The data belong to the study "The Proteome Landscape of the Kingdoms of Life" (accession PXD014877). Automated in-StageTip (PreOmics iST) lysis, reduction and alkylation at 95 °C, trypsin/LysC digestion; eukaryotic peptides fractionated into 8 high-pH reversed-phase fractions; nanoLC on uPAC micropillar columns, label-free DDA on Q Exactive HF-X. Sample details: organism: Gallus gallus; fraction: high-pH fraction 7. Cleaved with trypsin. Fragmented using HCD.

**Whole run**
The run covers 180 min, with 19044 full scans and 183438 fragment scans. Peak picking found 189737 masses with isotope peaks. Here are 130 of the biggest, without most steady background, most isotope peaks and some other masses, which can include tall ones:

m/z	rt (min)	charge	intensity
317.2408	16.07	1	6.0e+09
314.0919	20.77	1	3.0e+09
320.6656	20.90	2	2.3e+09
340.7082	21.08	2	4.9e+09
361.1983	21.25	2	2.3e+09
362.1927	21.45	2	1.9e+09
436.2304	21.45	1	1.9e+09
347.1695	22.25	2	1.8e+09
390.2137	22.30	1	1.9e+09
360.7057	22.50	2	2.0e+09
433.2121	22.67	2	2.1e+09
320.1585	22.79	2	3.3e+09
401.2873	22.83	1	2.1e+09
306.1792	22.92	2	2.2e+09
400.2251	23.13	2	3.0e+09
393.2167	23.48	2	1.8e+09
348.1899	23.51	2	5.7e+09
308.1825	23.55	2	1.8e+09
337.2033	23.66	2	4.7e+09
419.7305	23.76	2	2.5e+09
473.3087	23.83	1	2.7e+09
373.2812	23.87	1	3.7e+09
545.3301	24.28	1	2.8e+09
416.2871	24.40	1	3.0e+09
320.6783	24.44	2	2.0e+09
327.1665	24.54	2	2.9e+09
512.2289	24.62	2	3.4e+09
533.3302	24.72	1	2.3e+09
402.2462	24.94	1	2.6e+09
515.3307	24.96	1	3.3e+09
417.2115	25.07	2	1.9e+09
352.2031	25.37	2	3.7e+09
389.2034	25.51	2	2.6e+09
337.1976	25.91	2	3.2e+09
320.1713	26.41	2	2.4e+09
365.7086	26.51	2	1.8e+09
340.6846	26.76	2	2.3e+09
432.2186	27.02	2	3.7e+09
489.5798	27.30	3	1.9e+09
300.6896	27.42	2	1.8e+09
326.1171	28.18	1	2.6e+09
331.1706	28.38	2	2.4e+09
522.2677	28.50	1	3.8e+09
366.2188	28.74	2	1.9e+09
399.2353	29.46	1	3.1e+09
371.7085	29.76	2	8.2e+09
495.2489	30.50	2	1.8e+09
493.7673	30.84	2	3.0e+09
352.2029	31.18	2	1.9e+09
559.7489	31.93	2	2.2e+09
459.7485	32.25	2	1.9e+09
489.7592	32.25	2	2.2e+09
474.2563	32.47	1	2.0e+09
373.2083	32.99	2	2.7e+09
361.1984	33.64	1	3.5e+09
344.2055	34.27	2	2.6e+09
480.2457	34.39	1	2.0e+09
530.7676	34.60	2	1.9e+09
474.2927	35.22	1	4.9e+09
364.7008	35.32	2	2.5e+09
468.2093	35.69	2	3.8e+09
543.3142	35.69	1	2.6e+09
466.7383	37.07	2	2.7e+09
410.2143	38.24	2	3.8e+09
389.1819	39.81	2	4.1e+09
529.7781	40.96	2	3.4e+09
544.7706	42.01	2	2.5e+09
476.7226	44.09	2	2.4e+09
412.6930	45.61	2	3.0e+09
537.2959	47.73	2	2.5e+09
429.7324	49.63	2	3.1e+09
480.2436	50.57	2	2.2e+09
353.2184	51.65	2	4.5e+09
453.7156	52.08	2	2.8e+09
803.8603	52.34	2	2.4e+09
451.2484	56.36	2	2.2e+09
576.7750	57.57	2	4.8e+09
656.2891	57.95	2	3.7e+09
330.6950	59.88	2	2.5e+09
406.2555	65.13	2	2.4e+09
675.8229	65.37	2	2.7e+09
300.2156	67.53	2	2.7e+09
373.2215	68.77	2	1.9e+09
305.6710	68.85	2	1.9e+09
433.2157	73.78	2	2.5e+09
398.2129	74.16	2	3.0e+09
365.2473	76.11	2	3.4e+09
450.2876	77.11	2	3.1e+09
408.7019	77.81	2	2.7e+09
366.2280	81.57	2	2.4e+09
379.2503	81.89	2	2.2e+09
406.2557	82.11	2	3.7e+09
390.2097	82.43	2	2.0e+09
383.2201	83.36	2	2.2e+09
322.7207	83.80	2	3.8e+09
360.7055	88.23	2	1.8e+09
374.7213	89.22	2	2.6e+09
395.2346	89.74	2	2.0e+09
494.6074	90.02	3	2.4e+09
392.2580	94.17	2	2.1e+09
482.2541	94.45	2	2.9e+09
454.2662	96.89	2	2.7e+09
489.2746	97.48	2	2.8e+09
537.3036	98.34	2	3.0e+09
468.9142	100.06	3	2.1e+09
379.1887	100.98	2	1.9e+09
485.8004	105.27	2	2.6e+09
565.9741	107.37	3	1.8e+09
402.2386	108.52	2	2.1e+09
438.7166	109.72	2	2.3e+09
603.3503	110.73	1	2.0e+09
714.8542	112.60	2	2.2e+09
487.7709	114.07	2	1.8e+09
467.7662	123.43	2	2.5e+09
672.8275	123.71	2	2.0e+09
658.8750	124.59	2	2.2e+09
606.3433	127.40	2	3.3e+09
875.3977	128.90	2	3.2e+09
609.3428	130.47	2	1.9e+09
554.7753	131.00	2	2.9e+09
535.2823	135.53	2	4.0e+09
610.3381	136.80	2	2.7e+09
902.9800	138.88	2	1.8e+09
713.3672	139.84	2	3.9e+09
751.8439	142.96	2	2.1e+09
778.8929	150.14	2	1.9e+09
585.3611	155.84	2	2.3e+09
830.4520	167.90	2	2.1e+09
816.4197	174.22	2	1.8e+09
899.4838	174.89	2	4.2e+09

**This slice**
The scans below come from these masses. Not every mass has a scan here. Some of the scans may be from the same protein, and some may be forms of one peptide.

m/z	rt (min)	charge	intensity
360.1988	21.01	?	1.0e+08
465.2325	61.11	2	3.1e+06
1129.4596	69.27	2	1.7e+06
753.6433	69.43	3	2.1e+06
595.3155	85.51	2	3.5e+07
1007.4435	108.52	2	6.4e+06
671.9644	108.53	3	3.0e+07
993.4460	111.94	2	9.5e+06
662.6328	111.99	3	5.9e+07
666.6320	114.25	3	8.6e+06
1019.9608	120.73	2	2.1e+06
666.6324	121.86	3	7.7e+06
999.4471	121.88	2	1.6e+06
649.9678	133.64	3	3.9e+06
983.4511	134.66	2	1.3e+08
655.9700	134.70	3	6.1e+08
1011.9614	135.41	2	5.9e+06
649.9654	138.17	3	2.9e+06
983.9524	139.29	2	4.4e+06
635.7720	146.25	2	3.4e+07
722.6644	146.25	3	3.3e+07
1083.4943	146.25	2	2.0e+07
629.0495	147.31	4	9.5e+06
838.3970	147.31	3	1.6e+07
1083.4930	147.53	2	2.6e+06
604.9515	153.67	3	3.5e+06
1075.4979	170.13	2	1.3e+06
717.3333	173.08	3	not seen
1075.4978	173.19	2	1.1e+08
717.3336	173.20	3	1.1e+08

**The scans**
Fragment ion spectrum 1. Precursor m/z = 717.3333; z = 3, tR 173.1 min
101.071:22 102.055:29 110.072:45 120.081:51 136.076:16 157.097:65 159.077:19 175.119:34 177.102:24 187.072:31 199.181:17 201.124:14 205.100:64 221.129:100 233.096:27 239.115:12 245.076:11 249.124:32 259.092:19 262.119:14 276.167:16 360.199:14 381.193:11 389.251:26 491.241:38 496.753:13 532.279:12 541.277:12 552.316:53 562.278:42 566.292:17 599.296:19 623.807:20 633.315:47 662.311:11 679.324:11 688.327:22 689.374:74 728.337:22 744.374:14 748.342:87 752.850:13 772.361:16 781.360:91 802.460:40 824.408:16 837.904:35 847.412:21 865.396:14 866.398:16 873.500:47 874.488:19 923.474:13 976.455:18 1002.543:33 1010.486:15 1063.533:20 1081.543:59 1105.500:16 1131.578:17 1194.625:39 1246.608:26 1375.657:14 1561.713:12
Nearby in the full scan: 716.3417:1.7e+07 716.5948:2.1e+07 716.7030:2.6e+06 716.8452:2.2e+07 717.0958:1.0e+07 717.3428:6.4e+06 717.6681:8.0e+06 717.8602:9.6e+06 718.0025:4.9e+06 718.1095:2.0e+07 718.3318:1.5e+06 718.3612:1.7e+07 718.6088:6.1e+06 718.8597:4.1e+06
Proposed peptide: GFGFVTYSSVEEVDAAMNAR (0.99)
Source protein: Heterogeneous nuclear ribonucleoprotein A1 (HNRNPA1, A0A8V0ZRC6)
What each peak is: y7 = 748.342; b2 = 205.100; immonium F = 120.081; y6 = 633.315; y5 = 562.278; y4 = 491.241; y1 = 175.119; immonium E = 102.055; a2 = 177.102; y8 = 847.412; y9 = 976.455; immonium Y = 136.076; y10 = 1105.500; b3 = 262.119; y3 = 360.199

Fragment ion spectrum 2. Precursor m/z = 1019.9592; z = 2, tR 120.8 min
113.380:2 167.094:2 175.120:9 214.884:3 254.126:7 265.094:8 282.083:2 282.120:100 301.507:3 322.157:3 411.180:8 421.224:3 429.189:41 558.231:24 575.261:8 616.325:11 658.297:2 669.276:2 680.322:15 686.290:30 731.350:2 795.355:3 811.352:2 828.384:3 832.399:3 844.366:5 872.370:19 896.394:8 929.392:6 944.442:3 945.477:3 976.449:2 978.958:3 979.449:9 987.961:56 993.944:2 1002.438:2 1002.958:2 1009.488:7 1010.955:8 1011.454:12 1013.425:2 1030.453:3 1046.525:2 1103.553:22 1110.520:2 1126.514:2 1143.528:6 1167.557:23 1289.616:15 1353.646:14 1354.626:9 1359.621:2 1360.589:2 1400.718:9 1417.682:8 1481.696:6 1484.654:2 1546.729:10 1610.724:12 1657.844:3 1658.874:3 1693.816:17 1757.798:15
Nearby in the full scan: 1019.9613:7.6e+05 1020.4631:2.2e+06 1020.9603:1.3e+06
Proposed peptide: SH(+57.02)FEQWGTLTDC(+57.02)VVM(+15.99)R (0.70); (+57.02)-SHFEQWGTLTDC(+57.02)VVM(+15.99)R (0.05)
Too few site-determining ions to place the modification firmly.
Source protein: Heterogeneous nuclear ribonucleoprotein A1 (HNRNPA1, A0A8V0ZRC6) (or a close relative), if the peptide is right
What each peak is, assuming the first: b2 = 282.120; precursor-CH4SO^2 = 987.961; b3 = 429.189; b5 = 686.290; b4 = 558.231; y10 = 1167.557; y10-CH4SO = 1103.553; b6 = 872.370; y14-CH4SO = 1693.816; y14 = 1757.798; y5 = 680.322; y11 = 1353.646; precursor-NH3^2 = 1011.454; y13 = 1610.724; y5-CH4SO = 616.325; y13-CH4SO = 1546.729; y1 = 175.120; precursor-H2O^2 = 1010.955; y7 = 896.394; b3-H2O = 411.180; y8 = 1009.488; a2 = 254.126; b9 = 1143.528; y12 = 1481.696; b7 = 929.392; y15-CH4SO^2 = 944.442; y7-CH4SO = 832.399; b8 = 1030.453; y3 = 421.224; y2 = 322.157; y6 = 795.355; y15^2 = 976.449; b9-NH3 = 1126.514; b8-NH3 = 1013.425; y9 = 1110.520; b11 = 1359.621; a5 = 658.297; y6-CH4SO = 731.350

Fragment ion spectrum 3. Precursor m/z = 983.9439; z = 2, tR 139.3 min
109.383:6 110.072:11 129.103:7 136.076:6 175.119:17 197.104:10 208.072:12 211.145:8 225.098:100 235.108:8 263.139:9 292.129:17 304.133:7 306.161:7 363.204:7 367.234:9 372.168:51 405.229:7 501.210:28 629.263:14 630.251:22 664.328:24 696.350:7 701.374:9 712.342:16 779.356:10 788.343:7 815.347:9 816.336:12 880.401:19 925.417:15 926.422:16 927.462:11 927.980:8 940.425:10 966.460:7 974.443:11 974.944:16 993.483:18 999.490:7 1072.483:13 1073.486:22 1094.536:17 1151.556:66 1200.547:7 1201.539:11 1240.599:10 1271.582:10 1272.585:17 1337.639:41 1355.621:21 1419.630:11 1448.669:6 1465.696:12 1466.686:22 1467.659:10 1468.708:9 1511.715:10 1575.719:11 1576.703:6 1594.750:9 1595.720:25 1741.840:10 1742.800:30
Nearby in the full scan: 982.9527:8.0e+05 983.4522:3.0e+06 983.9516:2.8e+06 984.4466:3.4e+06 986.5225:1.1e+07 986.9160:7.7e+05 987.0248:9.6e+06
Proposed peptide: SHFEQ(+0.98)WGTLTDC(+57.02)VVMR (0.99)
Source protein: Heterogeneous nuclear ribonucleoprotein A1 (HNRNPA1, A0A8V0ZRC6) (or a close relative)
What each peak is: b2 = 225.098; y10 = 1151.556; b3 = 372.168; y11 = 1337.639; y14 = 1742.800; b4 = 501.210; y13 = 1595.720; y5 = 664.328; b5 = 630.251; y12 = 1466.686; y7 = 880.401; y8 = 993.483; y9 = 1094.536; y1 = 175.119; precursor-H2O^2 = 974.944; b6 = 816.336; immonium H = 110.072; y6 = 779.356; a2 = 197.104; y15^2 = 940.425; a6 = 788.343; y3 = 405.229; y2 = 306.161; y12-H2O = 1448.669

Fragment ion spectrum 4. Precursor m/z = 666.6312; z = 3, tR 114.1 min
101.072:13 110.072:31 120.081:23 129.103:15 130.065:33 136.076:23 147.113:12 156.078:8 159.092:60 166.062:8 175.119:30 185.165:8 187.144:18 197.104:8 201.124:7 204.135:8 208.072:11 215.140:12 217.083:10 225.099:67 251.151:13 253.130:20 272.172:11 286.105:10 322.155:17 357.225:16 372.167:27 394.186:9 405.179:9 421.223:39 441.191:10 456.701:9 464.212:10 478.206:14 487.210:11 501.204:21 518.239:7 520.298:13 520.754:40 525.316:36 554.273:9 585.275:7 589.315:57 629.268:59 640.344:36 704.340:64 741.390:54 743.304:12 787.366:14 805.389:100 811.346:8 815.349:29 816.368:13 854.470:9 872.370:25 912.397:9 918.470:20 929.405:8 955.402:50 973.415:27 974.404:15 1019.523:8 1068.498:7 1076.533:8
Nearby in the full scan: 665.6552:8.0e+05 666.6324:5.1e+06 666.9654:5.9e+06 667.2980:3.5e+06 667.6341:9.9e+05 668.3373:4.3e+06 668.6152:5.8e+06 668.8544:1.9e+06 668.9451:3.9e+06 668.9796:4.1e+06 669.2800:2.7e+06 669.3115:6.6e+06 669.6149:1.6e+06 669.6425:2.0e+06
Against scan 3, the neutral mass is about 31.00 Da heavier. The peaks in common include scan 3's b2, b3 and y1.
Proposed peptide: SHFEQWGTLTDC(+57.02)VVM(+31.99)R (0.85)
Source protein: Heterogeneous nuclear ribonucleoprotein A1 (HNRNPA1, A0A8V0ZRC6) (or a close relative)
What each peak is: b2 = 225.099; immonium W = 159.092; b5 = 629.268; b8-H2O = 955.402; immonium H = 110.072; y1 = 175.119; b6 = 815.349; b8 = 973.415; b3 = 372.167; b7 = 872.370; immonium F = 120.081; b8-H2O^2 = 478.206; immonium Q = 101.072; b8^2 = 487.210; internal FEQ = 405.179; y7 = 912.397; y7^2 = 456.701; a2 = 197.104; y6 = 811.346; b9-H2O = 1068.498; b10-H2O^2 = 585.275

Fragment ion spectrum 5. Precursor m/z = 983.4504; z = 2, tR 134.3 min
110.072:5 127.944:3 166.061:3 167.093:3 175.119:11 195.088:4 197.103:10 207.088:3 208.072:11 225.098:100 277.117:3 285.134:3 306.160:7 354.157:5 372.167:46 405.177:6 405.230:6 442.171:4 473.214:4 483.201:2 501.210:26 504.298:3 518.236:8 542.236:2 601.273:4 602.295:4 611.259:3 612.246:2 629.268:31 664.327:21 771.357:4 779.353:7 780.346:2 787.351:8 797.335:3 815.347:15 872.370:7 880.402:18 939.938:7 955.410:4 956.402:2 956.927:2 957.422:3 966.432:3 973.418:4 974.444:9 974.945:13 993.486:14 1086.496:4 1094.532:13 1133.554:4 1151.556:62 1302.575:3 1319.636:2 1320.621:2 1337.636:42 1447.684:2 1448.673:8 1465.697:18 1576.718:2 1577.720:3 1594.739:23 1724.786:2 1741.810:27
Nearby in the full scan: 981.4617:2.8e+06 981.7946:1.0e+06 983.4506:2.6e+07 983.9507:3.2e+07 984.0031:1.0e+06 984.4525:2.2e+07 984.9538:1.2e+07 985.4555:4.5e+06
Relative to scan 3, the neutral mass is about 0.99 Da lighter. Shared peaks include scan 3's y3, y5, y6, y7, y8, y9, y10 and y11. Shifted by that mass: scan 3's b5 to 629.268, b6 to 815.347, y12 to 1465.697, y13 to 1594.739, y14 to 1741.810.
Proposed peptide: SHFEQWGTLTDC(+57.02)VVMR (0.99)
Source protein: Heterogeneous nuclear ribonucleoprotein A1 (HNRNPA1, A0A8V0ZRC6) (or a close relative)
What each peak is: b2 = 225.098; y10 = 1151.556; b3 = 372.167; y11 = 1337.636; b5 = 629.268; y14 = 1741.810; b4 = 501.210; y13 = 1594.739; y5 = 664.327; y12 = 1465.697; y7 = 880.402; b6 = 815.347; y8 = 993.486; y9 = 1094.532; precursor-NH3^2 = 974.945; y1 = 175.119; a2 = 197.103; precursor-H2O^2 = 974.444; a6 = 787.351; y12-NH3 = 1448.673; y15^2 = 939.938; y2 = 306.160; b7 = 872.370; y6 = 779.353; internal FEQ = 405.177; y3 = 405.230; b3-H2O = 354.157; immonium H = 110.072; a4 = 473.214; a5 = 601.273; b8 = 973.418; b9 = 1086.496; y10-H2O = 1133.554; b8-H2O = 955.410; internal HF = 285.134; b6-H2O = 797.335; y13-NH3 = 1577.720; b11 = 1302.575; y4 = 504.298; b5-H2O = 611.259; internal FE = 277.117; b2-H2O = 207.088; y14-NH3 = 1724.786; b4-H2O = 483.201; y13-H2O = 1576.718; y12-H2O = 1447.684; b5-NH3 = 612.246; y11-H2O = 1319.636; internal HFEQ = 542.236

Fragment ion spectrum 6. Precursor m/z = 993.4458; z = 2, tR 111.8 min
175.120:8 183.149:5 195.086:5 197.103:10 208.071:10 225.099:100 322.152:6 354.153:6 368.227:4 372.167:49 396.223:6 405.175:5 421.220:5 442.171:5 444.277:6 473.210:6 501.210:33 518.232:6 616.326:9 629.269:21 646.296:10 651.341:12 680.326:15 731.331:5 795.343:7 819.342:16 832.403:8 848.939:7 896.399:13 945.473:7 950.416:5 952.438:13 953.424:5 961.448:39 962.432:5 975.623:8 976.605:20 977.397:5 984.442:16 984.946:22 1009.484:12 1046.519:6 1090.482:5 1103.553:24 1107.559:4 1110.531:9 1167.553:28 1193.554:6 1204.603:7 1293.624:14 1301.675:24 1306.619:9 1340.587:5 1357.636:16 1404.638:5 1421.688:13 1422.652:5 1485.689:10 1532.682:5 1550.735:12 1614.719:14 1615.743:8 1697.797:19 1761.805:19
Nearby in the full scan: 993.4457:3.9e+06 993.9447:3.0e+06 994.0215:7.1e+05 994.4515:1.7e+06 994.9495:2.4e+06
Relative to scan 5, the neutral mass is about 19.99 Da heavier. Recurring here: scan 5's b2, b3, b4, b5 and y1. Shifted by that mass: that scan's y11 to 1357.636, y12 to 1485.689, y13 to 1614.719, y14 to 1761.805.
Proposed peptide: SHFEQW(+3.99)GTLTDC(+57.02)VVM(+15.99)R (0.90)
Source protein: Heterogeneous nuclear ribonucleoprotein A1 (HNRNPA1, A0A8V0ZRC6) (or a close relative)
What each peak is: b2 = 225.099; b3 = 372.167; precursor-CH4SO^2 = 961.448; b4 = 501.210; y10 = 1167.553; y10-CH4SO = 1103.553; precursor-NH3^2 = 984.946; b5 = 629.269; y14-CH4SO = 1697.797; y14 = 1761.805; precursor-H2O^2 = 984.442; y11 = 1357.636; b6 = 819.342; y5 = 680.326; y11-CH4SO = 1293.624; y13 = 1614.719; y7 = 896.399; y12-CH4SO = 1421.688; y13-CH4SO = 1550.735; y8 = 1009.484; a2 = 197.103; y12 = 1485.689; y5-CH4SO = 616.326; y9 = 1110.531; y1 = 175.120; y7-CH4SO = 832.403; y6 = 795.343; b3-H2O = 354.153; y2 = 322.152; b9 = 1090.482; internal FEQ = 405.175; y11-NH3 = 1340.587; y3 = 421.220

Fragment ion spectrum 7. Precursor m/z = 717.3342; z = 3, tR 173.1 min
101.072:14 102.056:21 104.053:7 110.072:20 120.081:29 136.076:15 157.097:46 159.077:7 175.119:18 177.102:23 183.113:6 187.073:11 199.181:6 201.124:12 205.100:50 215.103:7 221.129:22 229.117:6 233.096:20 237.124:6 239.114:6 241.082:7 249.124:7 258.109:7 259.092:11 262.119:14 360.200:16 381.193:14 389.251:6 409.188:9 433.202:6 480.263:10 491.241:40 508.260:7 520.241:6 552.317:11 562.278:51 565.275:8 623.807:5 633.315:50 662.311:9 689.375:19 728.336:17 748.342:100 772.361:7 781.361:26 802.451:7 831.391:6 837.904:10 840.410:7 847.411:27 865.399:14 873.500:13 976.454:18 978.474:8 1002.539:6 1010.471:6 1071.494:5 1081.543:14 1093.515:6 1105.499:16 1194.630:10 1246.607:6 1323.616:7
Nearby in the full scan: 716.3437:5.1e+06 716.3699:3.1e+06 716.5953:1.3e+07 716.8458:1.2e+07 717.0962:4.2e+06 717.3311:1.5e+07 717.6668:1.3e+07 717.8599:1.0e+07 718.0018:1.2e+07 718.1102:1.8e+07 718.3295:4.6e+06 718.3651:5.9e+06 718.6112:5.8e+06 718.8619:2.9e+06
The same precursor as scan 1 and at about the same time. Recurring here: scan 1's y3, y4, y5, y6, y7, y8, y9 and y10.
Proposed peptide: GFGFVTYSSVEEVDAAMNAR (0.99)
Source protein: Heterogeneous nuclear ribonucleoprotein A1 (HNRNPA1, A0A8V0ZRC6)
What each peak is: y7 = 748.342; y5 = 562.278; b2 = 205.100; y6 = 633.315; y4 = 491.241; immonium F = 120.081; y8 = 847.411; a2 = 177.102; immonium E = 102.056; y1 = 175.119; y9 = 976.454; y10 = 1105.499; y3 = 360.200; immonium Y = 136.076; b3 = 262.119; a4 = 381.193; internal VT = 201.124; internal EE = 259.092; internal DA = 187.073; a5 = 480.263; b4 = 409.188; b5 = 508.260; immonium M = 104.053; b7 = 772.361; internal EE-H2O = 241.082; internal DA-CO = 159.077; internal DAA = 258.109; internal VD = 215.103; internal VE = 229.117; internal VT-H2O = 183.113

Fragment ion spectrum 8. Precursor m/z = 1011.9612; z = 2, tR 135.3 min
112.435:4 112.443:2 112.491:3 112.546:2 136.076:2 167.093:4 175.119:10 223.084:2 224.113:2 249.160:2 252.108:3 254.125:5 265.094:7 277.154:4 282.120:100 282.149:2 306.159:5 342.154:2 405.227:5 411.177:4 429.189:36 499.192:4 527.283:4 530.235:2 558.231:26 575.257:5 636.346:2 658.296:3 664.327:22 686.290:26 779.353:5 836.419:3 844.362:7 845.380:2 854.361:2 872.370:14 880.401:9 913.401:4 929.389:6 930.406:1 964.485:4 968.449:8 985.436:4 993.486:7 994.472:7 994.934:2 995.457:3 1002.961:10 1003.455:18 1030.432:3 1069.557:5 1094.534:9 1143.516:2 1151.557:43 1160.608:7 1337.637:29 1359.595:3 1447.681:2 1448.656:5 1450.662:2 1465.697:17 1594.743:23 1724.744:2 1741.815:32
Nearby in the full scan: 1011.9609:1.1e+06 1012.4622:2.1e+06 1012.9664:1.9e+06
Against scan 5, this peptide measures about 57.02 Da heavier. Shared peaks include that scan's y7, y8, y9, y10, y11, y12, y13 and y14. Shifted by that mass: scan 5's b2 to 282.120, b3 to 429.189, b4 to 558.231, b5 to 686.290, b6 to 872.370.
Proposed peptide: SH(+57.02)FEQWGTLTDC(+57.02)VVMR (0.70)
Source protein: Heterogeneous nuclear ribonucleoprotein A1 (HNRNPA1, A0A8V0ZRC6) (or a close relative), if the peptide is right
What each peak is: b2 = 282.120; y10 = 1151.557; b3 = 429.189; y14 = 1741.815; y11 = 1337.637; b4 = 558.231; b5 = 686.290; y13 = 1594.743; y5 = 664.327; precursor-NH3^2 = 1003.455; y12 = 1465.697; b6 = 872.370; y1 = 175.119; precursor-H2O^2 = 1002.961; y7 = 880.401; y9 = 1094.534; y15^2 = 968.449; y8 = 993.486; b7 = 929.389; a2 = 254.125; y12-NH3 = 1448.656; y3 = 405.227; y2 = 306.159; y6 = 779.353; b3-H2O = 411.177; b11 = 1359.595; b8 = 1030.432; a5 = 658.296; b9 = 1143.516; y12-H2O = 1447.681; b6-H2O = 854.361; a4 = 530.235; internal H(+57.02)F = 342.154

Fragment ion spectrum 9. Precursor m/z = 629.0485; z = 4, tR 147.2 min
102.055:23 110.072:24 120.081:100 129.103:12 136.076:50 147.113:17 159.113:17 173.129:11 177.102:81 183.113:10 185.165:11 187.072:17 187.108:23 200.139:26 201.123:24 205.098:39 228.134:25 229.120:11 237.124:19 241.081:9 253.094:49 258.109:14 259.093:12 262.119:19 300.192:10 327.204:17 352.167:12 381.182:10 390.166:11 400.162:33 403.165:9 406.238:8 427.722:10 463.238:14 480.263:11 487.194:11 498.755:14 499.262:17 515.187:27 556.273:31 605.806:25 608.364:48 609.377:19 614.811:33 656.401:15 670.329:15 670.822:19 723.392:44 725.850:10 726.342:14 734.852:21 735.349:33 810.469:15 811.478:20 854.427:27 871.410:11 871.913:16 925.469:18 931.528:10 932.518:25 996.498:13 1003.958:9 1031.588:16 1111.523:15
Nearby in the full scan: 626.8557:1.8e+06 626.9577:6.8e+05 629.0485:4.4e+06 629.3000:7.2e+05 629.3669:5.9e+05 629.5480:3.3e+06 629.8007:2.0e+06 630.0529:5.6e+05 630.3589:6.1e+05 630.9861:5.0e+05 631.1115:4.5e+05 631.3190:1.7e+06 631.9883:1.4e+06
Relative to scan 7, this peptide measures about 363.18 Da heavier. The peaks in common include scan 7's b2 and b3. Moved by the same mass: that scan's y3 to 723.392 (y6 here), y4 to 854.427 (y7 here), y5 to 925.469 (y8 here), y6 to 996.498 (y9 here), y7 to 1111.523 (y10 here).
Proposed peptide: GFGFVTYSSVEEVDAAMN(+0.98)ARPHK (0.99)
Source protein: Heterogeneous nuclear ribonucleoprotein A1 (HNRNPA1, A0A8V0ZRC6)
What each peak is: immonium F = 120.081; a2 = 177.102; immonium Y = 136.076; y5 = 608.364; y6 = 723.392; b2 = 205.098; y13^2+i = 735.349; y10^2 = 556.273; y7 = 854.427; y11^2 = 605.806; immonium H = 110.072; internal VT = 201.123; immonium E = 102.055; internal SV = 187.108; y13^2 = 734.852; b3 = 262.119; y8 = 925.469; y1 = 147.113; internal SV-CO = 159.113; y9^2+i = 499.262; internal DA = 187.072; y16^2+i = 871.913; y12^2 = 670.329; y10 = 1111.523; y9^2 = 498.755; y8^2 = 463.238; y13-NH3^2 = 726.342; internal DAA = 258.109; y9 = 996.498; y1-H2O = 129.103; internal FGF = 352.167; internal EE = 259.093; y16^2 = 871.410; internal VT-CO = 173.129; internal VE = 229.120; internal VT-H2O = 183.113; y13-H2O^2 = 725.850; y7^2 = 427.722; internal EE-H2O = 241.081

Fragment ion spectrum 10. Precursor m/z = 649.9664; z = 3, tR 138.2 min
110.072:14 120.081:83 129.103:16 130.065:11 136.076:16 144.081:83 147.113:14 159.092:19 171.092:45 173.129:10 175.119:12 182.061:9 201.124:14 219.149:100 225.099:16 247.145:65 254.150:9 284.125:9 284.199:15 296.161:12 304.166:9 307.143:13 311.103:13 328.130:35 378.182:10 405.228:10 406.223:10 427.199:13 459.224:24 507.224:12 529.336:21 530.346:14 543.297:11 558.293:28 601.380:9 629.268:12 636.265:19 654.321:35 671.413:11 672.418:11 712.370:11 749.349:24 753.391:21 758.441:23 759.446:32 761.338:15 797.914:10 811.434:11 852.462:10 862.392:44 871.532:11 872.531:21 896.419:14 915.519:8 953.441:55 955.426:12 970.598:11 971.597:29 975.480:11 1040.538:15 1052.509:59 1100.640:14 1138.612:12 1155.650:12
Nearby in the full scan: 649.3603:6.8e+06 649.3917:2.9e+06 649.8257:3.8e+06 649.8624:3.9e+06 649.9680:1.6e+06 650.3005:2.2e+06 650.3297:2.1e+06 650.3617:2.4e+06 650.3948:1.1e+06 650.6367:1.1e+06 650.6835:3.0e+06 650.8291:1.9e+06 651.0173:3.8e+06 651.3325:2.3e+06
Proposed peptide: SHFEQWGTLTD(-18.01)C(+57.02)VVMR (0.40)
Source protein: Heterogeneous nuclear ribonucleoprotein A1 (HNRNPA1, A0A8V0ZRC6) (or a close relative), if the peptide is right
What each peak is: immonium F = 120.081; y7 = 862.392; immonium W = 159.092; b2 = 225.099; y6 = 761.338; immonium H = 110.072; y1 = 175.119; b5 = 629.268; y8 = 975.480; y3 = 405.228

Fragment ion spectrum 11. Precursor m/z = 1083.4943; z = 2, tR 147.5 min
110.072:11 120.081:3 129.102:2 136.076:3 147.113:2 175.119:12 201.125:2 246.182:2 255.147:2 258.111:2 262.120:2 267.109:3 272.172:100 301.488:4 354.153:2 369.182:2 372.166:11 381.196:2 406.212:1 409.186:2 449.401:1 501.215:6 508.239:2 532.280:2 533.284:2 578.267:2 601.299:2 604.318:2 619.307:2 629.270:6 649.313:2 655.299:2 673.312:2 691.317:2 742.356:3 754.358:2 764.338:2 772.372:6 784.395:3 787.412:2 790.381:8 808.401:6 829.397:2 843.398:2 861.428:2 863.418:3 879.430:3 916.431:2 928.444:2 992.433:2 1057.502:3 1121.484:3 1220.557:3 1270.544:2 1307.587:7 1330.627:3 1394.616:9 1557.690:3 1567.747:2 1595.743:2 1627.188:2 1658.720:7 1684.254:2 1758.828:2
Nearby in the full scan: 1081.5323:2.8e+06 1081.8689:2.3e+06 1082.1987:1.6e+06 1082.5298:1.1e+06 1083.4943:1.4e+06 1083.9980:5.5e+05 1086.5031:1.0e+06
Relative to scan 7, the neutral mass is about 15.99 Da heavier. The peaks in common include that scan's b3, b4, b7 and y1. Moved by the same mass: that scan's y5 to 578.267, y6 to 649.313, y7 to 764.338, y8 to 863.418, y9 to 992.433.
Proposed peptide: GFGFVTYSSVEEVDAAM(+15.99)NAR (0.99)
Source protein: Heterogeneous nuclear ribonucleoprotein A1 (HNRNPA1, A0A8V0ZRC6)
What each peak is: y1 = 175.119; y13 = 1394.616; y12 = 1307.587; y15 = 1658.720; b7 = 772.372; immonium F = 120.081; y13-CH4SO = 1330.627; y10 = 1121.484; y14 = 1557.690; immonium Y = 136.076; y11 = 1220.557; y8 = 863.418; y6 = 649.313; b7-H2O = 754.358; b3 = 262.120; y5 = 578.267; b4 = 409.186; y9-CH4SO = 928.444; y7 = 764.338; y9 = 992.433

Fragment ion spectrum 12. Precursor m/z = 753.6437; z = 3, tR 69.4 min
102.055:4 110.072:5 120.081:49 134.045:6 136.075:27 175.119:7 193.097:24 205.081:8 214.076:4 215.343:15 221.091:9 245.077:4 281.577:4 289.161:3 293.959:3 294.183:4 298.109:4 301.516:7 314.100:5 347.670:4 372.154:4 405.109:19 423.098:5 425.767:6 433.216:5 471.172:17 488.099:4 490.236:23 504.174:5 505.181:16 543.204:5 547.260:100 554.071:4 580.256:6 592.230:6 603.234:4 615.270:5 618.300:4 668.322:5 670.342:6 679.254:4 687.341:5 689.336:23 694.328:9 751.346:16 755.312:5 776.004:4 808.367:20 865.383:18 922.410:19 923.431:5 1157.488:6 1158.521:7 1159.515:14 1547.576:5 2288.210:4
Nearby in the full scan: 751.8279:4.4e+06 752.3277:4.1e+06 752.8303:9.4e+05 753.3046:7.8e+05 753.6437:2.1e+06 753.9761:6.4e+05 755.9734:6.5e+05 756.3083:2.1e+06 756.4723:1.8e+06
Proposed peptide: GYGGSSTYDGYNNGGGGFGGGSGGR as its M+1 isotope (0.85)
Source protein: Heterogeneous nuclear ribonucleoprotein A1 (HNRNPA1, A0A8V0ZRC6)
What each peak is: y7 = 547.260; immonium F = 120.081; immonium Y = 136.075; a2 = 193.097; y6 = 490.236; y10 = 808.367; y12 = 922.410; y11 = 865.383; y9 = 751.346; b2 = 221.091; y8 = 694.328; y1 = 175.119; b7-H2O = 592.230; b17-NH3 = 1547.576; y5 = 433.216; y8^2 = 347.670; y3 = 289.161

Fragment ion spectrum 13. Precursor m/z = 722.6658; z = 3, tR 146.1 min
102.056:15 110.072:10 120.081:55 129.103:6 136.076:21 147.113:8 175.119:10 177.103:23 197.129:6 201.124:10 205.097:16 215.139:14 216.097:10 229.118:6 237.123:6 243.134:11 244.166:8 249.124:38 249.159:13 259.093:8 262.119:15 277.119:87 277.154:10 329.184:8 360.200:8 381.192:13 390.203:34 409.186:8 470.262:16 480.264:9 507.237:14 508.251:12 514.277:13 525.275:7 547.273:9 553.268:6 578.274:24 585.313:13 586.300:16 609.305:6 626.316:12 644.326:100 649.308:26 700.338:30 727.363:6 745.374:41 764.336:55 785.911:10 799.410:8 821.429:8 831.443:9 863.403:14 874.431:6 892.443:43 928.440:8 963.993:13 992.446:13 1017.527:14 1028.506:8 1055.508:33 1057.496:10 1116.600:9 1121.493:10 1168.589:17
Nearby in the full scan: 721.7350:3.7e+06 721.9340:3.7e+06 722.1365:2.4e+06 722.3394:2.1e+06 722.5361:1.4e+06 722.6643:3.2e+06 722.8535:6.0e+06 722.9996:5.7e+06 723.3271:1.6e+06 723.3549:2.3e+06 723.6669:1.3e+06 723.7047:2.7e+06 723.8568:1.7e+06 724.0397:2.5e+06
Same neutral mass as scan 11, at another charge. Recurring here: that scan's b4, y1, y5, y6, y7, y8, y9 and y10.
Proposed peptide: GFGFVTYSSVEEVDAAM(+15.99)NAR (0.99)
Source protein: Heterogeneous nuclear ribonucleoprotein A1 (HNRNPA1, A0A8V0ZRC6)
What each peak is: immonium F = 120.081; y7 = 764.336; y7-CH4SO = 700.338; y6 = 649.308; y5 = 578.274; a2 = 177.103; immonium Y = 136.076; b2 = 205.097; immonium E = 102.056; b3 = 262.119; y8 = 863.403; y4 = 507.237; y9 = 992.446; y5-CH4SO = 514.277; a4 = 381.192; y6-CH4SO = 585.313; b5 = 508.251; y10 = 1121.493; y10-CH4SO = 1057.496; y1 = 175.119; a5 = 480.264; y8-CH4SO = 799.410; b4 = 409.186; y3 = 360.200; b6 = 609.305

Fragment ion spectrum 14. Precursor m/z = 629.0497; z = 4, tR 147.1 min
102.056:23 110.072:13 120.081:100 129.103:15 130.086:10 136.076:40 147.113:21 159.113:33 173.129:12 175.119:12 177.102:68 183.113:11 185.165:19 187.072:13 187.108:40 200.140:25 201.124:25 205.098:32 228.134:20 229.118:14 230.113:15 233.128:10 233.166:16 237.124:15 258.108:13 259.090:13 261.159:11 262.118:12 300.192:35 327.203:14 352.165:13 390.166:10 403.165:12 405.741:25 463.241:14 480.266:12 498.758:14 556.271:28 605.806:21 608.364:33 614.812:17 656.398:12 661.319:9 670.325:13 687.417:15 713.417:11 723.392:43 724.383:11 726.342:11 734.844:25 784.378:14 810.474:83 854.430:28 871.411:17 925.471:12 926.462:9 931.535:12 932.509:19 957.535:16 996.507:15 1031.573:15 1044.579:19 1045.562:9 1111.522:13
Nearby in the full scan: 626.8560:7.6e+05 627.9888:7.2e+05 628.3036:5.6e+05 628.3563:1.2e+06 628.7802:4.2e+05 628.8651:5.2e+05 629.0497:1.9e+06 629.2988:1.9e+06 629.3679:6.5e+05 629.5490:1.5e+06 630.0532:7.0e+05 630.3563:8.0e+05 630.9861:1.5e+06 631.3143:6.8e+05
The same precursor as scan 9 and at about the same time. The peaks in common include that scan's y9, y9^2, y10, y10^2, y11^2, y12^2, y13^2 and y16^2.
Proposed peptide: GFGFVTYSSVEEVDAAMN(+0.98)ARPHK (0.98)
Source protein: Heterogeneous nuclear ribonucleoprotein A1 (HNRNPA1, A0A8V0ZRC6)
What each peak is: immonium F = 120.081; a2 = 177.102; y6 = 723.392; internal SV = 187.108; immonium Y = 136.076; internal SV-CO = 159.113; y5 = 608.364; b2 = 205.098; y10^2 = 556.271; y7 = 854.430; y13^2 = 734.844; internal VT = 201.124; immonium E = 102.056; y11^2 = 605.806; y1 = 147.113; y16^2 = 871.411; y1-H2O = 129.103; y9 = 996.507; y14^2 = 784.378; y9^2 = 498.758; internal VE = 229.118; y8^2 = 463.241; y12^2 = 670.325; internal DAA = 258.108; internal DA = 187.072; internal FGF = 352.165; immonium H = 110.072; y10 = 1111.522; b3 = 262.118; y8 = 925.471; internal VT-CO = 173.129; internal VT-H2O = 183.113; y13-NH3^2 = 726.342; y1-NH3 = 130.086; y12-H2O^2 = 661.319

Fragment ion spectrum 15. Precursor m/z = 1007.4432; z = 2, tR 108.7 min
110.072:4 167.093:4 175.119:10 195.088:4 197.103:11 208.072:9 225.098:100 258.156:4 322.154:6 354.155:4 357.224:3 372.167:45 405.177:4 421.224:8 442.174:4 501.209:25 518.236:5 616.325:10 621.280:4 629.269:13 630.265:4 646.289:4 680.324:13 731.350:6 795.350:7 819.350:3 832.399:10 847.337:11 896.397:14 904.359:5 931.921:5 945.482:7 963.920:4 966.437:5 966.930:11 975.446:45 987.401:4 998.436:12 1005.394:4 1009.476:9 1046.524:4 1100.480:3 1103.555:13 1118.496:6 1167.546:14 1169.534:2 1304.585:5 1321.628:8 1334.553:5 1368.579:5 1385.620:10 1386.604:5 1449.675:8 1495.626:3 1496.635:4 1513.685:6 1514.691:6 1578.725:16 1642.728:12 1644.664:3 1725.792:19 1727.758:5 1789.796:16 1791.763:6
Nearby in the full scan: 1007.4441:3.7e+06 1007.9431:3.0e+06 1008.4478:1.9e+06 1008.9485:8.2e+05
Compared with scan 4, this peptide measures about 16.00 Da heavier. Recurring here: that scan's b2, b3, b5 and y1.
Proposed peptide: SHFEQW(+31.99)GTLTDC(+57.02)VVM(+15.99)R (0.90)
Source protein: Heterogeneous nuclear ribonucleoprotein A1 (HNRNPA1, A0A8V0ZRC6) (or a close relative)
What each peak is: b2 = 225.098; precursor-CH4SO^2 = 975.446; b3 = 372.167; b4 = 501.209; y14-CH4SO = 1725.792; y14 = 1789.796; y13-CH4SO = 1578.725; y10 = 1167.546; y7 = 896.397; y5 = 680.324; y10-CH4SO = 1103.555; b5 = 629.269; precursor-H2O^2 = 998.436; y13 = 1642.728; b6 = 847.337; a2 = 197.103; y5-CH4SO = 616.325; y1 = 175.119; y11 = 1385.620; y7-CH4SO = 832.399; y8 = 1009.476; y11-CH4SO = 1321.628; y12-CH4SO = 1449.675; y3 = 421.224; y6 = 795.350; y8-CH4SO = 945.482; y12+i = 1514.691; y12 = 1513.685; b9 = 1118.496; y2 = 322.154; y6-CH4SO = 731.350; b11 = 1334.553; y11-NH3 = 1368.579; b7 = 904.359; y2-CH4SO = 258.156; b8 = 1005.394; y12-NH3 = 1496.635; y15^2 = 963.920; b8-H2O = 987.401; immonium H = 110.072; y9-CH4SO = 1046.524; b3-H2O = 354.155; internal FEQ = 405.177; y3-CH4SO = 357.224; b9-H2O = 1100.480

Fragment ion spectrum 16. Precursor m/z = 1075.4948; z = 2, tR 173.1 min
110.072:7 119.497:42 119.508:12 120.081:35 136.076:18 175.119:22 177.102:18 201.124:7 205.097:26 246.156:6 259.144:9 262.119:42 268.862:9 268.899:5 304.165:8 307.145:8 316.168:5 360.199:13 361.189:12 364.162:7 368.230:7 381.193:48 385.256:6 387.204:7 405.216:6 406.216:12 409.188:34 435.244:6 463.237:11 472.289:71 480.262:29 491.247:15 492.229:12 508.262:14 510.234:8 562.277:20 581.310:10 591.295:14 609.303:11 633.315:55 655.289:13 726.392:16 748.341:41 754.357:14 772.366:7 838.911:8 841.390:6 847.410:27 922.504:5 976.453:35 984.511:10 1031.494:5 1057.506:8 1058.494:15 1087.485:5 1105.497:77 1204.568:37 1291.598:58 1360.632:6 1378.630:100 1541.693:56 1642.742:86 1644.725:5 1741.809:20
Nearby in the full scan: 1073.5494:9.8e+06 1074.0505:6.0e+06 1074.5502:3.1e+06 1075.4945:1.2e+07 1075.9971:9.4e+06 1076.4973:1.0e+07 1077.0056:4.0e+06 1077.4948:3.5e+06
Same neutral mass as scan 1, in a different charge state and at about the same time. Recurring here: that scan's y1, y3, y5, y6, y7, y8, y9 and y10.
Proposed peptide: GFGFVTYSSVEEVDAAMNAR (0.99)
Source protein: Heterogeneous nuclear ribonucleoprotein A1 (HNRNPA1, A0A8V0ZRC6)
What each peak is: y13 = 1378.630; y15 = 1642.742; y10 = 1105.497; y12 = 1291.598; y14 = 1541.693; y6 = 633.315; a4 = 381.193; b3 = 262.119; y7 = 748.341; y11 = 1204.568; y9 = 976.453; immonium F = 120.081; b4 = 409.188; y8 = 847.410; b2 = 205.097; y1 = 175.119; y16 = 1741.809; y5 = 562.277; immonium Y = 136.076; a2 = 177.102; b7-H2O = 754.357; b6-H2O = 591.295; y3 = 360.199; b6 = 609.303; a6 = 581.310; internal GFV = 304.165; internal VT = 201.124; b7 = 772.366; internal GFVT = 405.216; y2 = 246.156; b8-H2O = 841.390; y10-H2O = 1087.485

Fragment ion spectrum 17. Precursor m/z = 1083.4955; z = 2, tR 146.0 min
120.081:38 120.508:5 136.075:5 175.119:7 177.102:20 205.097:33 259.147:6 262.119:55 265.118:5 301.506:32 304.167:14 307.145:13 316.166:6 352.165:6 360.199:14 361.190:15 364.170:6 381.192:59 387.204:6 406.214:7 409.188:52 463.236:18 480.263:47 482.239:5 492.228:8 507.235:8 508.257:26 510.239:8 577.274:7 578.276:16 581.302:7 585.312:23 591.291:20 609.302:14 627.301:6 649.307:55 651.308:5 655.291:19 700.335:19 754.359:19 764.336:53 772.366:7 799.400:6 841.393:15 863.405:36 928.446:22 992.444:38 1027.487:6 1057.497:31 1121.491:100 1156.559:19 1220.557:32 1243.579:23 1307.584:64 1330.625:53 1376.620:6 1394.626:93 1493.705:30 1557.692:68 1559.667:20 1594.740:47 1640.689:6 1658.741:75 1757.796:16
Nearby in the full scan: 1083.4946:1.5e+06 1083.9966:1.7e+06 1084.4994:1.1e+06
Same neutral mass as scan 13, at another charge and at about the same time. Recurring here: scan 13's y3, y4, y5, y6, y7, y8, y9 and y10.
Proposed peptide: GFGFVTYSSVEEVDAAM(+15.99)NAR (0.99)
Source protein: Heterogeneous nuclear ribonucleoprotein A1 (HNRNPA1, A0A8V0ZRC6)
What each peak is: y10 = 1121.491; y13 = 1394.626; y15 = 1658.741; y14 = 1557.692; y12 = 1307.584; a4 = 381.192; b3 = 262.119; y6 = 649.307; y13-CH4SO = 1330.625; y7 = 764.336; b4 = 409.188; y15-CH4SO = 1594.740; a5 = 480.263; y9 = 992.444; immonium F = 120.081; y8 = 863.405; b2 = 205.097; y11 = 1220.557; y10-CH4SO = 1057.497; b5 = 508.257; y6-CH4SO = 585.312; y9-CH4SO = 928.446; a2 = 177.102; b6-H2O = 591.291; y7-CH4SO = 700.335; b7-H2O = 754.359; y11-CH4SO = 1156.559; y5 = 578.276; y16 = 1757.796; b8-H2O = 841.393; b6 = 609.302; internal GFV = 304.167; y3 = 360.199; y4 = 507.235; y1 = 175.119; b7 = 772.366; y13-H2O = 1376.620; internal FGF = 352.165; b10-H2O = 1027.487; internal TY = 265.118; immonium Y = 136.075

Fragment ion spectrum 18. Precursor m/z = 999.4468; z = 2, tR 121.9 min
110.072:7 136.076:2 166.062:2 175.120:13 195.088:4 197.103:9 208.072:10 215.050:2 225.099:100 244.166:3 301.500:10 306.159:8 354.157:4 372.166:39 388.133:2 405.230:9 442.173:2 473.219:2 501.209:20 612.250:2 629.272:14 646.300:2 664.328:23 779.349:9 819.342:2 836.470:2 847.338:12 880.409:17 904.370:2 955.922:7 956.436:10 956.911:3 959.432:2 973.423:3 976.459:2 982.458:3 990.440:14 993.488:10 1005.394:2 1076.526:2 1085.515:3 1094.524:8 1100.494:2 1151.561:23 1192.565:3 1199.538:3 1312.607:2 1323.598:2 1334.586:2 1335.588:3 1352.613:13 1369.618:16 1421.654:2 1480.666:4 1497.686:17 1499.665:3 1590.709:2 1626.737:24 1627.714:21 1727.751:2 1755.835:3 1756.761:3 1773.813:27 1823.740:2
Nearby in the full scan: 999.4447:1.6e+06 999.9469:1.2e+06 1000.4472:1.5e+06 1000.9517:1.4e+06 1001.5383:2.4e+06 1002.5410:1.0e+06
Same neutral mass as scan 4, in a different charge state, but 8 min later. A modification may sit on another residue here, which would move the fragments between the two sites. The peaks in common include scan 4's b2, b3, b5 and y1.
Proposed peptide: SHFEQW(+31.99)GTLTDC(+57.02)VVMR (0.90)
Source protein: Heterogeneous nuclear ribonucleoprotein A1 (HNRNPA1, A0A8V0ZRC6) (or a close relative)
What each peak is: b2 = 225.099; b3 = 372.166; y14 = 1773.813; y13 = 1626.737; y10 = 1151.561; y5 = 664.328; b4 = 501.209; y12 = 1497.686; y7 = 880.409; y11 = 1369.618; precursor-H2O^2 = 990.440; b5 = 629.272; y1 = 175.120; y11-NH3 = 1352.613; b6 = 847.338; y8 = 993.488; a2 = 197.103; y6 = 779.349; y3 = 405.230; y9 = 1094.524; y2 = 306.159; y15^2 = 955.922; immonium H = 110.072; y12-NH3 = 1480.666; b3-H2O = 354.157; b11+i = 1335.588; y14-NH3 = 1756.761; b8 = 1005.394; b11 = 1334.586; b9-H2O = 1100.494; b7 = 904.370; b15 = 1823.740; a6 = 819.342; b5-NH3 = 612.250; y8-NH3 = 976.459; y9-H2O = 1076.526

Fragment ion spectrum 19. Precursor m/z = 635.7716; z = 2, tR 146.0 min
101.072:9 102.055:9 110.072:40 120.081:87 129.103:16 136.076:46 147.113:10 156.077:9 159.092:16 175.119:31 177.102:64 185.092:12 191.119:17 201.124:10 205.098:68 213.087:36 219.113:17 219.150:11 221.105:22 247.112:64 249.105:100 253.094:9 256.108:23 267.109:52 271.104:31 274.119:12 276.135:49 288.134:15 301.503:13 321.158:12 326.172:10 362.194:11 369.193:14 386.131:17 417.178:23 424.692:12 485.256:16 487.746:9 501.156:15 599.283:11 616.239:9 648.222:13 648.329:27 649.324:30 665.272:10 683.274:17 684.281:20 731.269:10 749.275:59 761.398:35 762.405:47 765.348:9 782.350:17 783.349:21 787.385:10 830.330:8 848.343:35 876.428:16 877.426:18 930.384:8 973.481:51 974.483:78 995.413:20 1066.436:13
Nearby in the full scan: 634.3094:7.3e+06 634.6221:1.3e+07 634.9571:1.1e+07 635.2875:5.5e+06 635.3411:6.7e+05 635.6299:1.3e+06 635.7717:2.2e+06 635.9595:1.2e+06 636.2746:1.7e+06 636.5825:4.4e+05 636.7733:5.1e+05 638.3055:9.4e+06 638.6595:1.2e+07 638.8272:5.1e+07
Proposed peptide: GFAFVTFDDHD (0.99)
Source protein: Heterogeneous nuclear ribonucleoprotein A1 (HNRNPA1, A0A8V0ZRC6) (or a close relative)
What each peak is: immonium F = 120.081; b2 = 205.098; a2 = 177.102; y6 = 749.275; b3 = 276.135; immonium H = 110.072; y7 = 848.343; y2 = 271.104; y8 = 995.413; y3 = 386.131; y4 = 501.156; y5 = 648.222; y6-H2O = 731.269; y2-H2O = 253.094; y7-H2O = 830.330

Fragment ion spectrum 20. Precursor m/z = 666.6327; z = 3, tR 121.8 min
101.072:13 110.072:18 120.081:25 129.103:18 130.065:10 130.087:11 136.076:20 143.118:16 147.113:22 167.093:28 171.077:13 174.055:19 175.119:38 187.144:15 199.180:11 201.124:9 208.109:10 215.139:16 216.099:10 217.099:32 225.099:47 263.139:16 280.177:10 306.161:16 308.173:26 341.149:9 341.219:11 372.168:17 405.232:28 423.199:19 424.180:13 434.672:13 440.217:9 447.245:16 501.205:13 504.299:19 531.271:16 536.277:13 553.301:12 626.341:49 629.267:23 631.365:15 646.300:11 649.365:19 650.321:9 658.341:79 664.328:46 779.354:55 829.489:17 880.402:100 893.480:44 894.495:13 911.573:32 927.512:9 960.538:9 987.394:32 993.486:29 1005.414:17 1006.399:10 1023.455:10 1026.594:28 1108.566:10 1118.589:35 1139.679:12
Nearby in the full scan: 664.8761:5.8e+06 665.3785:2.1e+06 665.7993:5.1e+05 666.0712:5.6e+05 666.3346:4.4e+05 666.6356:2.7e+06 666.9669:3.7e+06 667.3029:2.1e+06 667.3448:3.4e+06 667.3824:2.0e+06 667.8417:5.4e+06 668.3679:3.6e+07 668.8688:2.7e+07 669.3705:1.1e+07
The same neutral mass as scan 18, in a different charge state and at about the same time. The peaks in common include scan 18's b8, y1, y2, y3, y5, y6, y7 and y8.
Proposed peptide: SHFEQW(+31.99)GTLTDC(+57.02)VVMR (0.85)
Source protein: Heterogeneous nuclear ribonucleoprotein A1 (HNRNPA1, A0A8V0ZRC6) (or a close relative)
What each peak is: y7 = 880.402; y6 = 779.354; b2 = 225.099; y5 = 664.328; y1 = 175.119; b8-H2O = 987.394; y8 = 993.486; y3 = 405.232; immonium F = 120.081; b5 = 629.267; y4 = 504.299; immonium H = 110.072; b8 = 1005.414; b3 = 372.168; y2 = 306.161; b6^2 = 424.180; b4 = 501.205; immonium Q = 101.072

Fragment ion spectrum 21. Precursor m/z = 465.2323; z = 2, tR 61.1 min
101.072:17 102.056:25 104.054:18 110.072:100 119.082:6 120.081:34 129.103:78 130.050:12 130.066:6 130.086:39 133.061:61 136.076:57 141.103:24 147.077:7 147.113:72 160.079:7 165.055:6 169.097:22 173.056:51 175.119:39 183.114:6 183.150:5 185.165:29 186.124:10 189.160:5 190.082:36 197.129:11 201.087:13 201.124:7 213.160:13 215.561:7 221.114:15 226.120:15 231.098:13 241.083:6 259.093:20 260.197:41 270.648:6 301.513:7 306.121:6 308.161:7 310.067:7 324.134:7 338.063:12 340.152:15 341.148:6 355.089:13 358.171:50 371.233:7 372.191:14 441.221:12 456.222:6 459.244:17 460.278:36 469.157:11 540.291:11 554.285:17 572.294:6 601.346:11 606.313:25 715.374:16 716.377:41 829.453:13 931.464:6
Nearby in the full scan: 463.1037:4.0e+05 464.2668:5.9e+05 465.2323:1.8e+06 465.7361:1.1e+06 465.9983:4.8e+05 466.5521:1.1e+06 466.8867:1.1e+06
Proposed peptide: EEVLTPAGN (0.90)
Source protein: Heterogeneous nuclear ribonucleoprotein A1 (HNRNPA1, A0A8V0ZRC6)
What each peak is: y1 = 133.061; y2-NH3 = 173.056; y4 = 358.171; y2 = 190.082; a1 = 102.056; b2 = 259.093; b5-H2O = 554.285; internal PAG = 226.120; b3-H2O = 340.152; a2 = 231.098; b2-H2O = 241.083; y4-NH3 = 341.148; b5 = 572.294

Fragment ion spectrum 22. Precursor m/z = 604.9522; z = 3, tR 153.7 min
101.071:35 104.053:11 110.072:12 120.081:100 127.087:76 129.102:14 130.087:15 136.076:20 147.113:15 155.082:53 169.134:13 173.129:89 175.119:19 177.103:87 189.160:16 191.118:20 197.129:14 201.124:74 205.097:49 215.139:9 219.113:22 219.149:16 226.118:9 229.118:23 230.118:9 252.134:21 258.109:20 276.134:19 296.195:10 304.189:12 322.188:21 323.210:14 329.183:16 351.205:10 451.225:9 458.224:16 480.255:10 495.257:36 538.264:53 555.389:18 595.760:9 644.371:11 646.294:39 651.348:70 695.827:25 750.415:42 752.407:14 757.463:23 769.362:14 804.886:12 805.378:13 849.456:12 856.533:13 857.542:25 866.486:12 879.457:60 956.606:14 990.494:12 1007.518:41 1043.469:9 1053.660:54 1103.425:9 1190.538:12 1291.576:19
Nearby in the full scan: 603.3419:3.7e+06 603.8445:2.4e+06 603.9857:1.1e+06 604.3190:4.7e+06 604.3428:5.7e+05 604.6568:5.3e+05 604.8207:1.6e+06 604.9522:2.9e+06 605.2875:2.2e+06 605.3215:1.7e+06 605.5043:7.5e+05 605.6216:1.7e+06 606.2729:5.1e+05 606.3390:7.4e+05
Relative to scan 19, the neutral mass is about 542.31 Da heavier. Shared peaks include scan 19's b2 and b3. Moved by the same mass: that scan's y4 to 1043.469 (y9 here), y5 to 1190.538 (y10 here), y6 to 1291.576 (y11 here).
Proposed peptide: GFAFVTFDDHDSVDKI (0.90)
Source protein: Heterogeneous nuclear ribonucleoprotein A1 (HNRNPA1, A0A8V0ZRC6) (or a close relative)
What each peak is: immonium F = 120.081; a2 = 177.103; b2 = 205.097; y11^2 = 646.294; internal FVTF = 495.257; y12^2 = 695.827; b3 = 276.134; y11 = 1291.576; y13^2 = 769.362; immonium H = 110.072; y10 = 1190.538; y14^2 = 804.886; y10^2 = 595.760; y9 = 1043.469

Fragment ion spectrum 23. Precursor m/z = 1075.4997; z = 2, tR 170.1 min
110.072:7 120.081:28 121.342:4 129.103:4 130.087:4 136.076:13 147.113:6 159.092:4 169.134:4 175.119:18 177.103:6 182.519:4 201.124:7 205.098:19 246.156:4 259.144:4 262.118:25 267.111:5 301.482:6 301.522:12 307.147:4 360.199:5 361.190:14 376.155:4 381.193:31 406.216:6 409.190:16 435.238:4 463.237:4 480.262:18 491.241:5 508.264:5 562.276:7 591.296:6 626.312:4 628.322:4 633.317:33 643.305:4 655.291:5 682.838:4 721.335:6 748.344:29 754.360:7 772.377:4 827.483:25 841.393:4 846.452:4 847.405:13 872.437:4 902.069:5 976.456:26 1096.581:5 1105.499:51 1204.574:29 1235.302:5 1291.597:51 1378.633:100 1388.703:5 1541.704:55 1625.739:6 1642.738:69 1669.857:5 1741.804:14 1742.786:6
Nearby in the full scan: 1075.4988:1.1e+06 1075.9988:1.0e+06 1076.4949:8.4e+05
The same neutral mass as scan 7, in a different charge state, but 3 min earlier. Shared peaks include that scan's y3, y4, y5, y6, y7, y8, y9 and y10.
Proposed peptide: GFGFVTYSSVEEVDAAMNAR (0.99)
Source protein: Heterogeneous nuclear ribonucleoprotein A1 (HNRNPA1, A0A8V0ZRC6)
What each peak is: y13 = 1378.633; y15 = 1642.738; y14 = 1541.704; y10 = 1105.499; y12 = 1291.597; y6 = 633.317; a4 = 381.193; y7 = 748.344; y11 = 1204.574; immonium F = 120.081; y9 = 976.456; b3 = 262.118; b2 = 205.098; a5 = 480.262; y1 = 175.119; b4 = 409.190; y16 = 1741.804; y8 = 847.405; immonium Y = 136.076; y5 = 562.276; internal VT = 201.124; b7-H2O = 754.360; a2 = 177.103; y15-NH3 = 1625.739; b6-H2O = 591.296; y4 = 491.241; y3 = 360.199; b5 = 508.264; b8-H2O = 841.393; b7 = 772.377; y2 = 246.156

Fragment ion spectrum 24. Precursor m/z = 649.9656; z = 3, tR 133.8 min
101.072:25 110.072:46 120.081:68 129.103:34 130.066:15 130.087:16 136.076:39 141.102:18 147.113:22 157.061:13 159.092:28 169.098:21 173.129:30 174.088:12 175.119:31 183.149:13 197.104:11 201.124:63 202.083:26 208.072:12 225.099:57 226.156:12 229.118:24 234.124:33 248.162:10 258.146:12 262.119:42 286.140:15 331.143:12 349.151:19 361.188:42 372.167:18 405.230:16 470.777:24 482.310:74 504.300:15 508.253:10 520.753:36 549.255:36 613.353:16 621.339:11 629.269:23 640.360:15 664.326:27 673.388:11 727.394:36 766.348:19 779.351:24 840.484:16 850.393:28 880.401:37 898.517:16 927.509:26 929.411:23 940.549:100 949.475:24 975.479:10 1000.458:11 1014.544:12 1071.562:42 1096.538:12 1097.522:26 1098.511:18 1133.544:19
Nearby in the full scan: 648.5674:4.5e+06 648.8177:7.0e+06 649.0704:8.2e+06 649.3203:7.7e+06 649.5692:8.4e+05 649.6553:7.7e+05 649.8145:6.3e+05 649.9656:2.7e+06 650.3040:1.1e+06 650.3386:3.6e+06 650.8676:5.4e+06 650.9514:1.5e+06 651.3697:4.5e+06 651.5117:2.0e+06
Relative to scan 5, the neutral mass is about 18.01 Da lighter. Shared peaks include that scan's b3, b5, y1, y3, y4, y5, y6 and y7. Shifted by that mass: that scan's y10 to 1133.544.
Proposed peptide: SHFEQWGT(-18.01)LTDC(+57.02)VVMR (0.80)
Source protein: Heterogeneous nuclear ribonucleoprotein A1 (HNRNPA1, A0A8V0ZRC6) (or a close relative), if the peptide is right
What each peak is: immonium F = 120.081; b2 = 225.099; immonium H = 110.072; y7 = 880.401; y1 = 175.119; immonium W = 159.092; y5 = 664.326; immonium Q = 101.072; y6 = 779.351; b5 = 629.269; y10 = 1133.544; b3 = 372.167; y3 = 405.230; y4 = 504.300; a2 = 197.104; y8-H2O = 975.479

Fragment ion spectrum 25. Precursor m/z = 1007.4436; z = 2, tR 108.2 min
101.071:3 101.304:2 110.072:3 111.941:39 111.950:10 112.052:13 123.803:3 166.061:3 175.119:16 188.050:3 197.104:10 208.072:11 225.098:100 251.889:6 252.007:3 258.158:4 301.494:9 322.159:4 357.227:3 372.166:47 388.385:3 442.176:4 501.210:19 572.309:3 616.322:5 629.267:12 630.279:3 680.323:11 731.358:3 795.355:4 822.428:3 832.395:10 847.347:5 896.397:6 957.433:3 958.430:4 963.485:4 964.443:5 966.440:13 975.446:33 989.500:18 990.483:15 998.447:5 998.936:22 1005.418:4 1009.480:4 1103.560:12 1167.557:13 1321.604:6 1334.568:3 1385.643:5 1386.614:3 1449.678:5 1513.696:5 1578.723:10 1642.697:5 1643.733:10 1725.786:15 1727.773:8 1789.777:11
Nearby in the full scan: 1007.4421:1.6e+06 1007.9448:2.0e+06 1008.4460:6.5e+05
The same precursor as scan 15. The peaks in common include that scan's y6, y7, y8, y10, y11, y12, y13 and y14.
Proposed peptide: SHFEQW(+31.99)GTLTDC(+57.02)VVM(+15.99)R (0.90)
Source protein: Heterogeneous nuclear ribonucleoprotein A1 (HNRNPA1, A0A8V0ZRC6) (or a close relative)
What each peak is: b2 = 225.098; b3 = 372.166; precursor-CH4SO^2 = 975.446; precursor-NH3^2 = 998.936; b4 = 501.210; y1 = 175.119; y14-CH4SO = 1725.786; y10 = 1167.557; b5 = 629.267; y10-CH4SO = 1103.560; y14 = 1789.777; y5 = 680.323; y13-CH4SO = 1578.723; y7-CH4SO = 832.395; a2 = 197.104; y7 = 896.397; y11 = 1385.643; y5-CH4SO = 616.322; y13 = 1642.697; y12-CH4SO = 1449.678; b6 = 847.347; precursor-H2O^2 = 998.447; y12 = 1513.696; y6 = 795.355; y8 = 1009.480; b8 = 1005.418; y2-CH4SO = 258.158; y2 = 322.159; b11 = 1334.568; y3-CH4SO = 357.227; immonium Q = 101.071; immonium H = 110.072

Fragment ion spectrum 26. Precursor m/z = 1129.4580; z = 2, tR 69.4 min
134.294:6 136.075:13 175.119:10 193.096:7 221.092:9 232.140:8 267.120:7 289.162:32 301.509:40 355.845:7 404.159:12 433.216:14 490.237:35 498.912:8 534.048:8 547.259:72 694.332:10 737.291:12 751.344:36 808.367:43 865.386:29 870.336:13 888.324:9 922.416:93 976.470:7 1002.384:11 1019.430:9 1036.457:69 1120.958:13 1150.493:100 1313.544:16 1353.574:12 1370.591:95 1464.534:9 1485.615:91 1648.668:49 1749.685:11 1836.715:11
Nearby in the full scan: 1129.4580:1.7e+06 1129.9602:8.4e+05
Proposed peptide: GYGGSSTYDGYNNGGGGFGGGSGGR (0.99)
Source protein: Heterogeneous nuclear ribonucleoprotein A1 (HNRNPA1, A0A8V0ZRC6)
What each peak is: y14 = 1150.493; y16 = 1370.591; y12 = 922.416; y17 = 1485.615; y7 = 547.259; y13 = 1036.457; y18 = 1648.668; y10 = 808.367; y9 = 751.344; y6 = 490.237; y3 = 289.162; y11 = 865.386; y15 = 1313.544; y5 = 433.216; precursor-NH3^2 = 1120.958; immonium Y = 136.075; b9-H2O = 870.336; y16-NH3 = 1353.574; b5-H2O = 404.159; y8 = 694.332; y1 = 175.119; y23^2 = 1019.430; b9 = 888.324; b2 = 221.092; y2 = 232.140; a2 = 193.096

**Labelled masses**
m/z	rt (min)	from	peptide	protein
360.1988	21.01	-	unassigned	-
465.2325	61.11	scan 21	EEVLTPAGN	HNRNPA1
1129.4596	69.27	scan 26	GYGGSSTYDGYNNGGGGFGGGSGGR	HNRNPA1
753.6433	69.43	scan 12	GYGGSSTYDGYNNGGGGFGGGSGGR as its M+1 isotope	HNRNPA1
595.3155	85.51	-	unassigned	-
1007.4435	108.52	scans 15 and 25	SHFEQW(+31.99)GTLTDC(+57.02)VVM(+15.99)R	HNRNPA1 (or a close relative)
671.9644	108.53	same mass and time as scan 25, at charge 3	SHFEQW(+31.99)GTLTDC(+57.02)VVM(+15.99)R	HNRNPA1 (or a close relative)
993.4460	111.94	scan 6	SHFEQW(+3.99)GTLTDC(+57.02)VVM(+15.99)R	HNRNPA1 (or a close relative)
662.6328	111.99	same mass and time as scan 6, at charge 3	SHFEQW(+3.99)GTLTDC(+57.02)VVM(+15.99)R	HNRNPA1 (or a close relative)
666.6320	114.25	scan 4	SHFEQWGTLTDC(+57.02)VVM(+31.99)R	HNRNPA1 (or a close relative)
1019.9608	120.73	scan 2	SH(+57.02)FEQWGTLTDC(+57.02)VVM(+15.99)R (uncertain)	HNRNPA1 (or a close relative), if the peptide is right
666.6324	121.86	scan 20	SHFEQW(+31.99)GTLTDC(+57.02)VVMR	HNRNPA1 (or a close relative)
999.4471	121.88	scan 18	SHFEQW(+31.99)GTLTDC(+57.02)VVMR	HNRNPA1 (or a close relative)
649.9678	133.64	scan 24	SHFEQWGT(-18.01)LTDC(+57.02)VVMR (uncertain)	HNRNPA1 (or a close relative), if the peptide is right
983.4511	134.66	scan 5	SHFEQWGTLTDC(+57.02)VVMR	HNRNPA1 (or a close relative)
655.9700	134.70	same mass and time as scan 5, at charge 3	SHFEQWGTLTDC(+57.02)VVMR	HNRNPA1 (or a close relative)
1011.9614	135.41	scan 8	SH(+57.02)FEQWGTLTDC(+57.02)VVMR (uncertain)	HNRNPA1 (or a close relative), if the peptide is right
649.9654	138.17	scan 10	SHFEQWGTLTD(-18.01)C(+57.02)VVMR (only a guess)	HNRNPA1 (or a close relative), if the peptide is right
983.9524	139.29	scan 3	SHFEQ(+0.98)WGTLTDC(+57.02)VVMR	HNRNPA1 (or a close relative)
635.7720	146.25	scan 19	GFAFVTFDDHD	HNRNPA1 (or a close relative)
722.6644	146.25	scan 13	GFGFVTYSSVEEVDAAM(+15.99)NAR	HNRNPA1
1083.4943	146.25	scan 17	GFGFVTYSSVEEVDAAM(+15.99)NAR	HNRNPA1
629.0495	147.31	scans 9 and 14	GFGFVTYSSVEEVDAAMN(+0.98)ARPHK	HNRNPA1
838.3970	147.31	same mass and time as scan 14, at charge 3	GFGFVTYSSVEEVDAAMN(+0.98)ARPHK	HNRNPA1
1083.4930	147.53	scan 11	GFGFVTYSSVEEVDAAM(+15.99)NAR	HNRNPA1
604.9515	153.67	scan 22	GFAFVTFDDHDSVDKI	HNRNPA1 (or a close relative)
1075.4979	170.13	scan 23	GFGFVTYSSVEEVDAAMNAR	HNRNPA1
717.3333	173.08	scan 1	GFGFVTYSSVEEVDAAMNAR	HNRNPA1
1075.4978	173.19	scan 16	GFGFVTYSSVEEVDAAMNAR	HNRNPA1
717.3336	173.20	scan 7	GFGFVTYSSVEEVDAAMNAR	HNRNPA1

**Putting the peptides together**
- Scans 1, 3, 4, 5, 6, 7, 9, 11, 12, 13, 14, 15, 16, 17, 18, 19, 20, 21, 22, 23, 25 and 26: 7 peptides of Heterogeneous nuclear ribonucleoprotein A1 (HNRNPA1, A0A8V0ZRC6). These scans cover residues 32-47, 56-78, 147-162, 264-288 and 393-401 of its 403 residues. 3 of the peptides could also come from a close relative. Scans 2, 8, 10 and 24 may belong here too.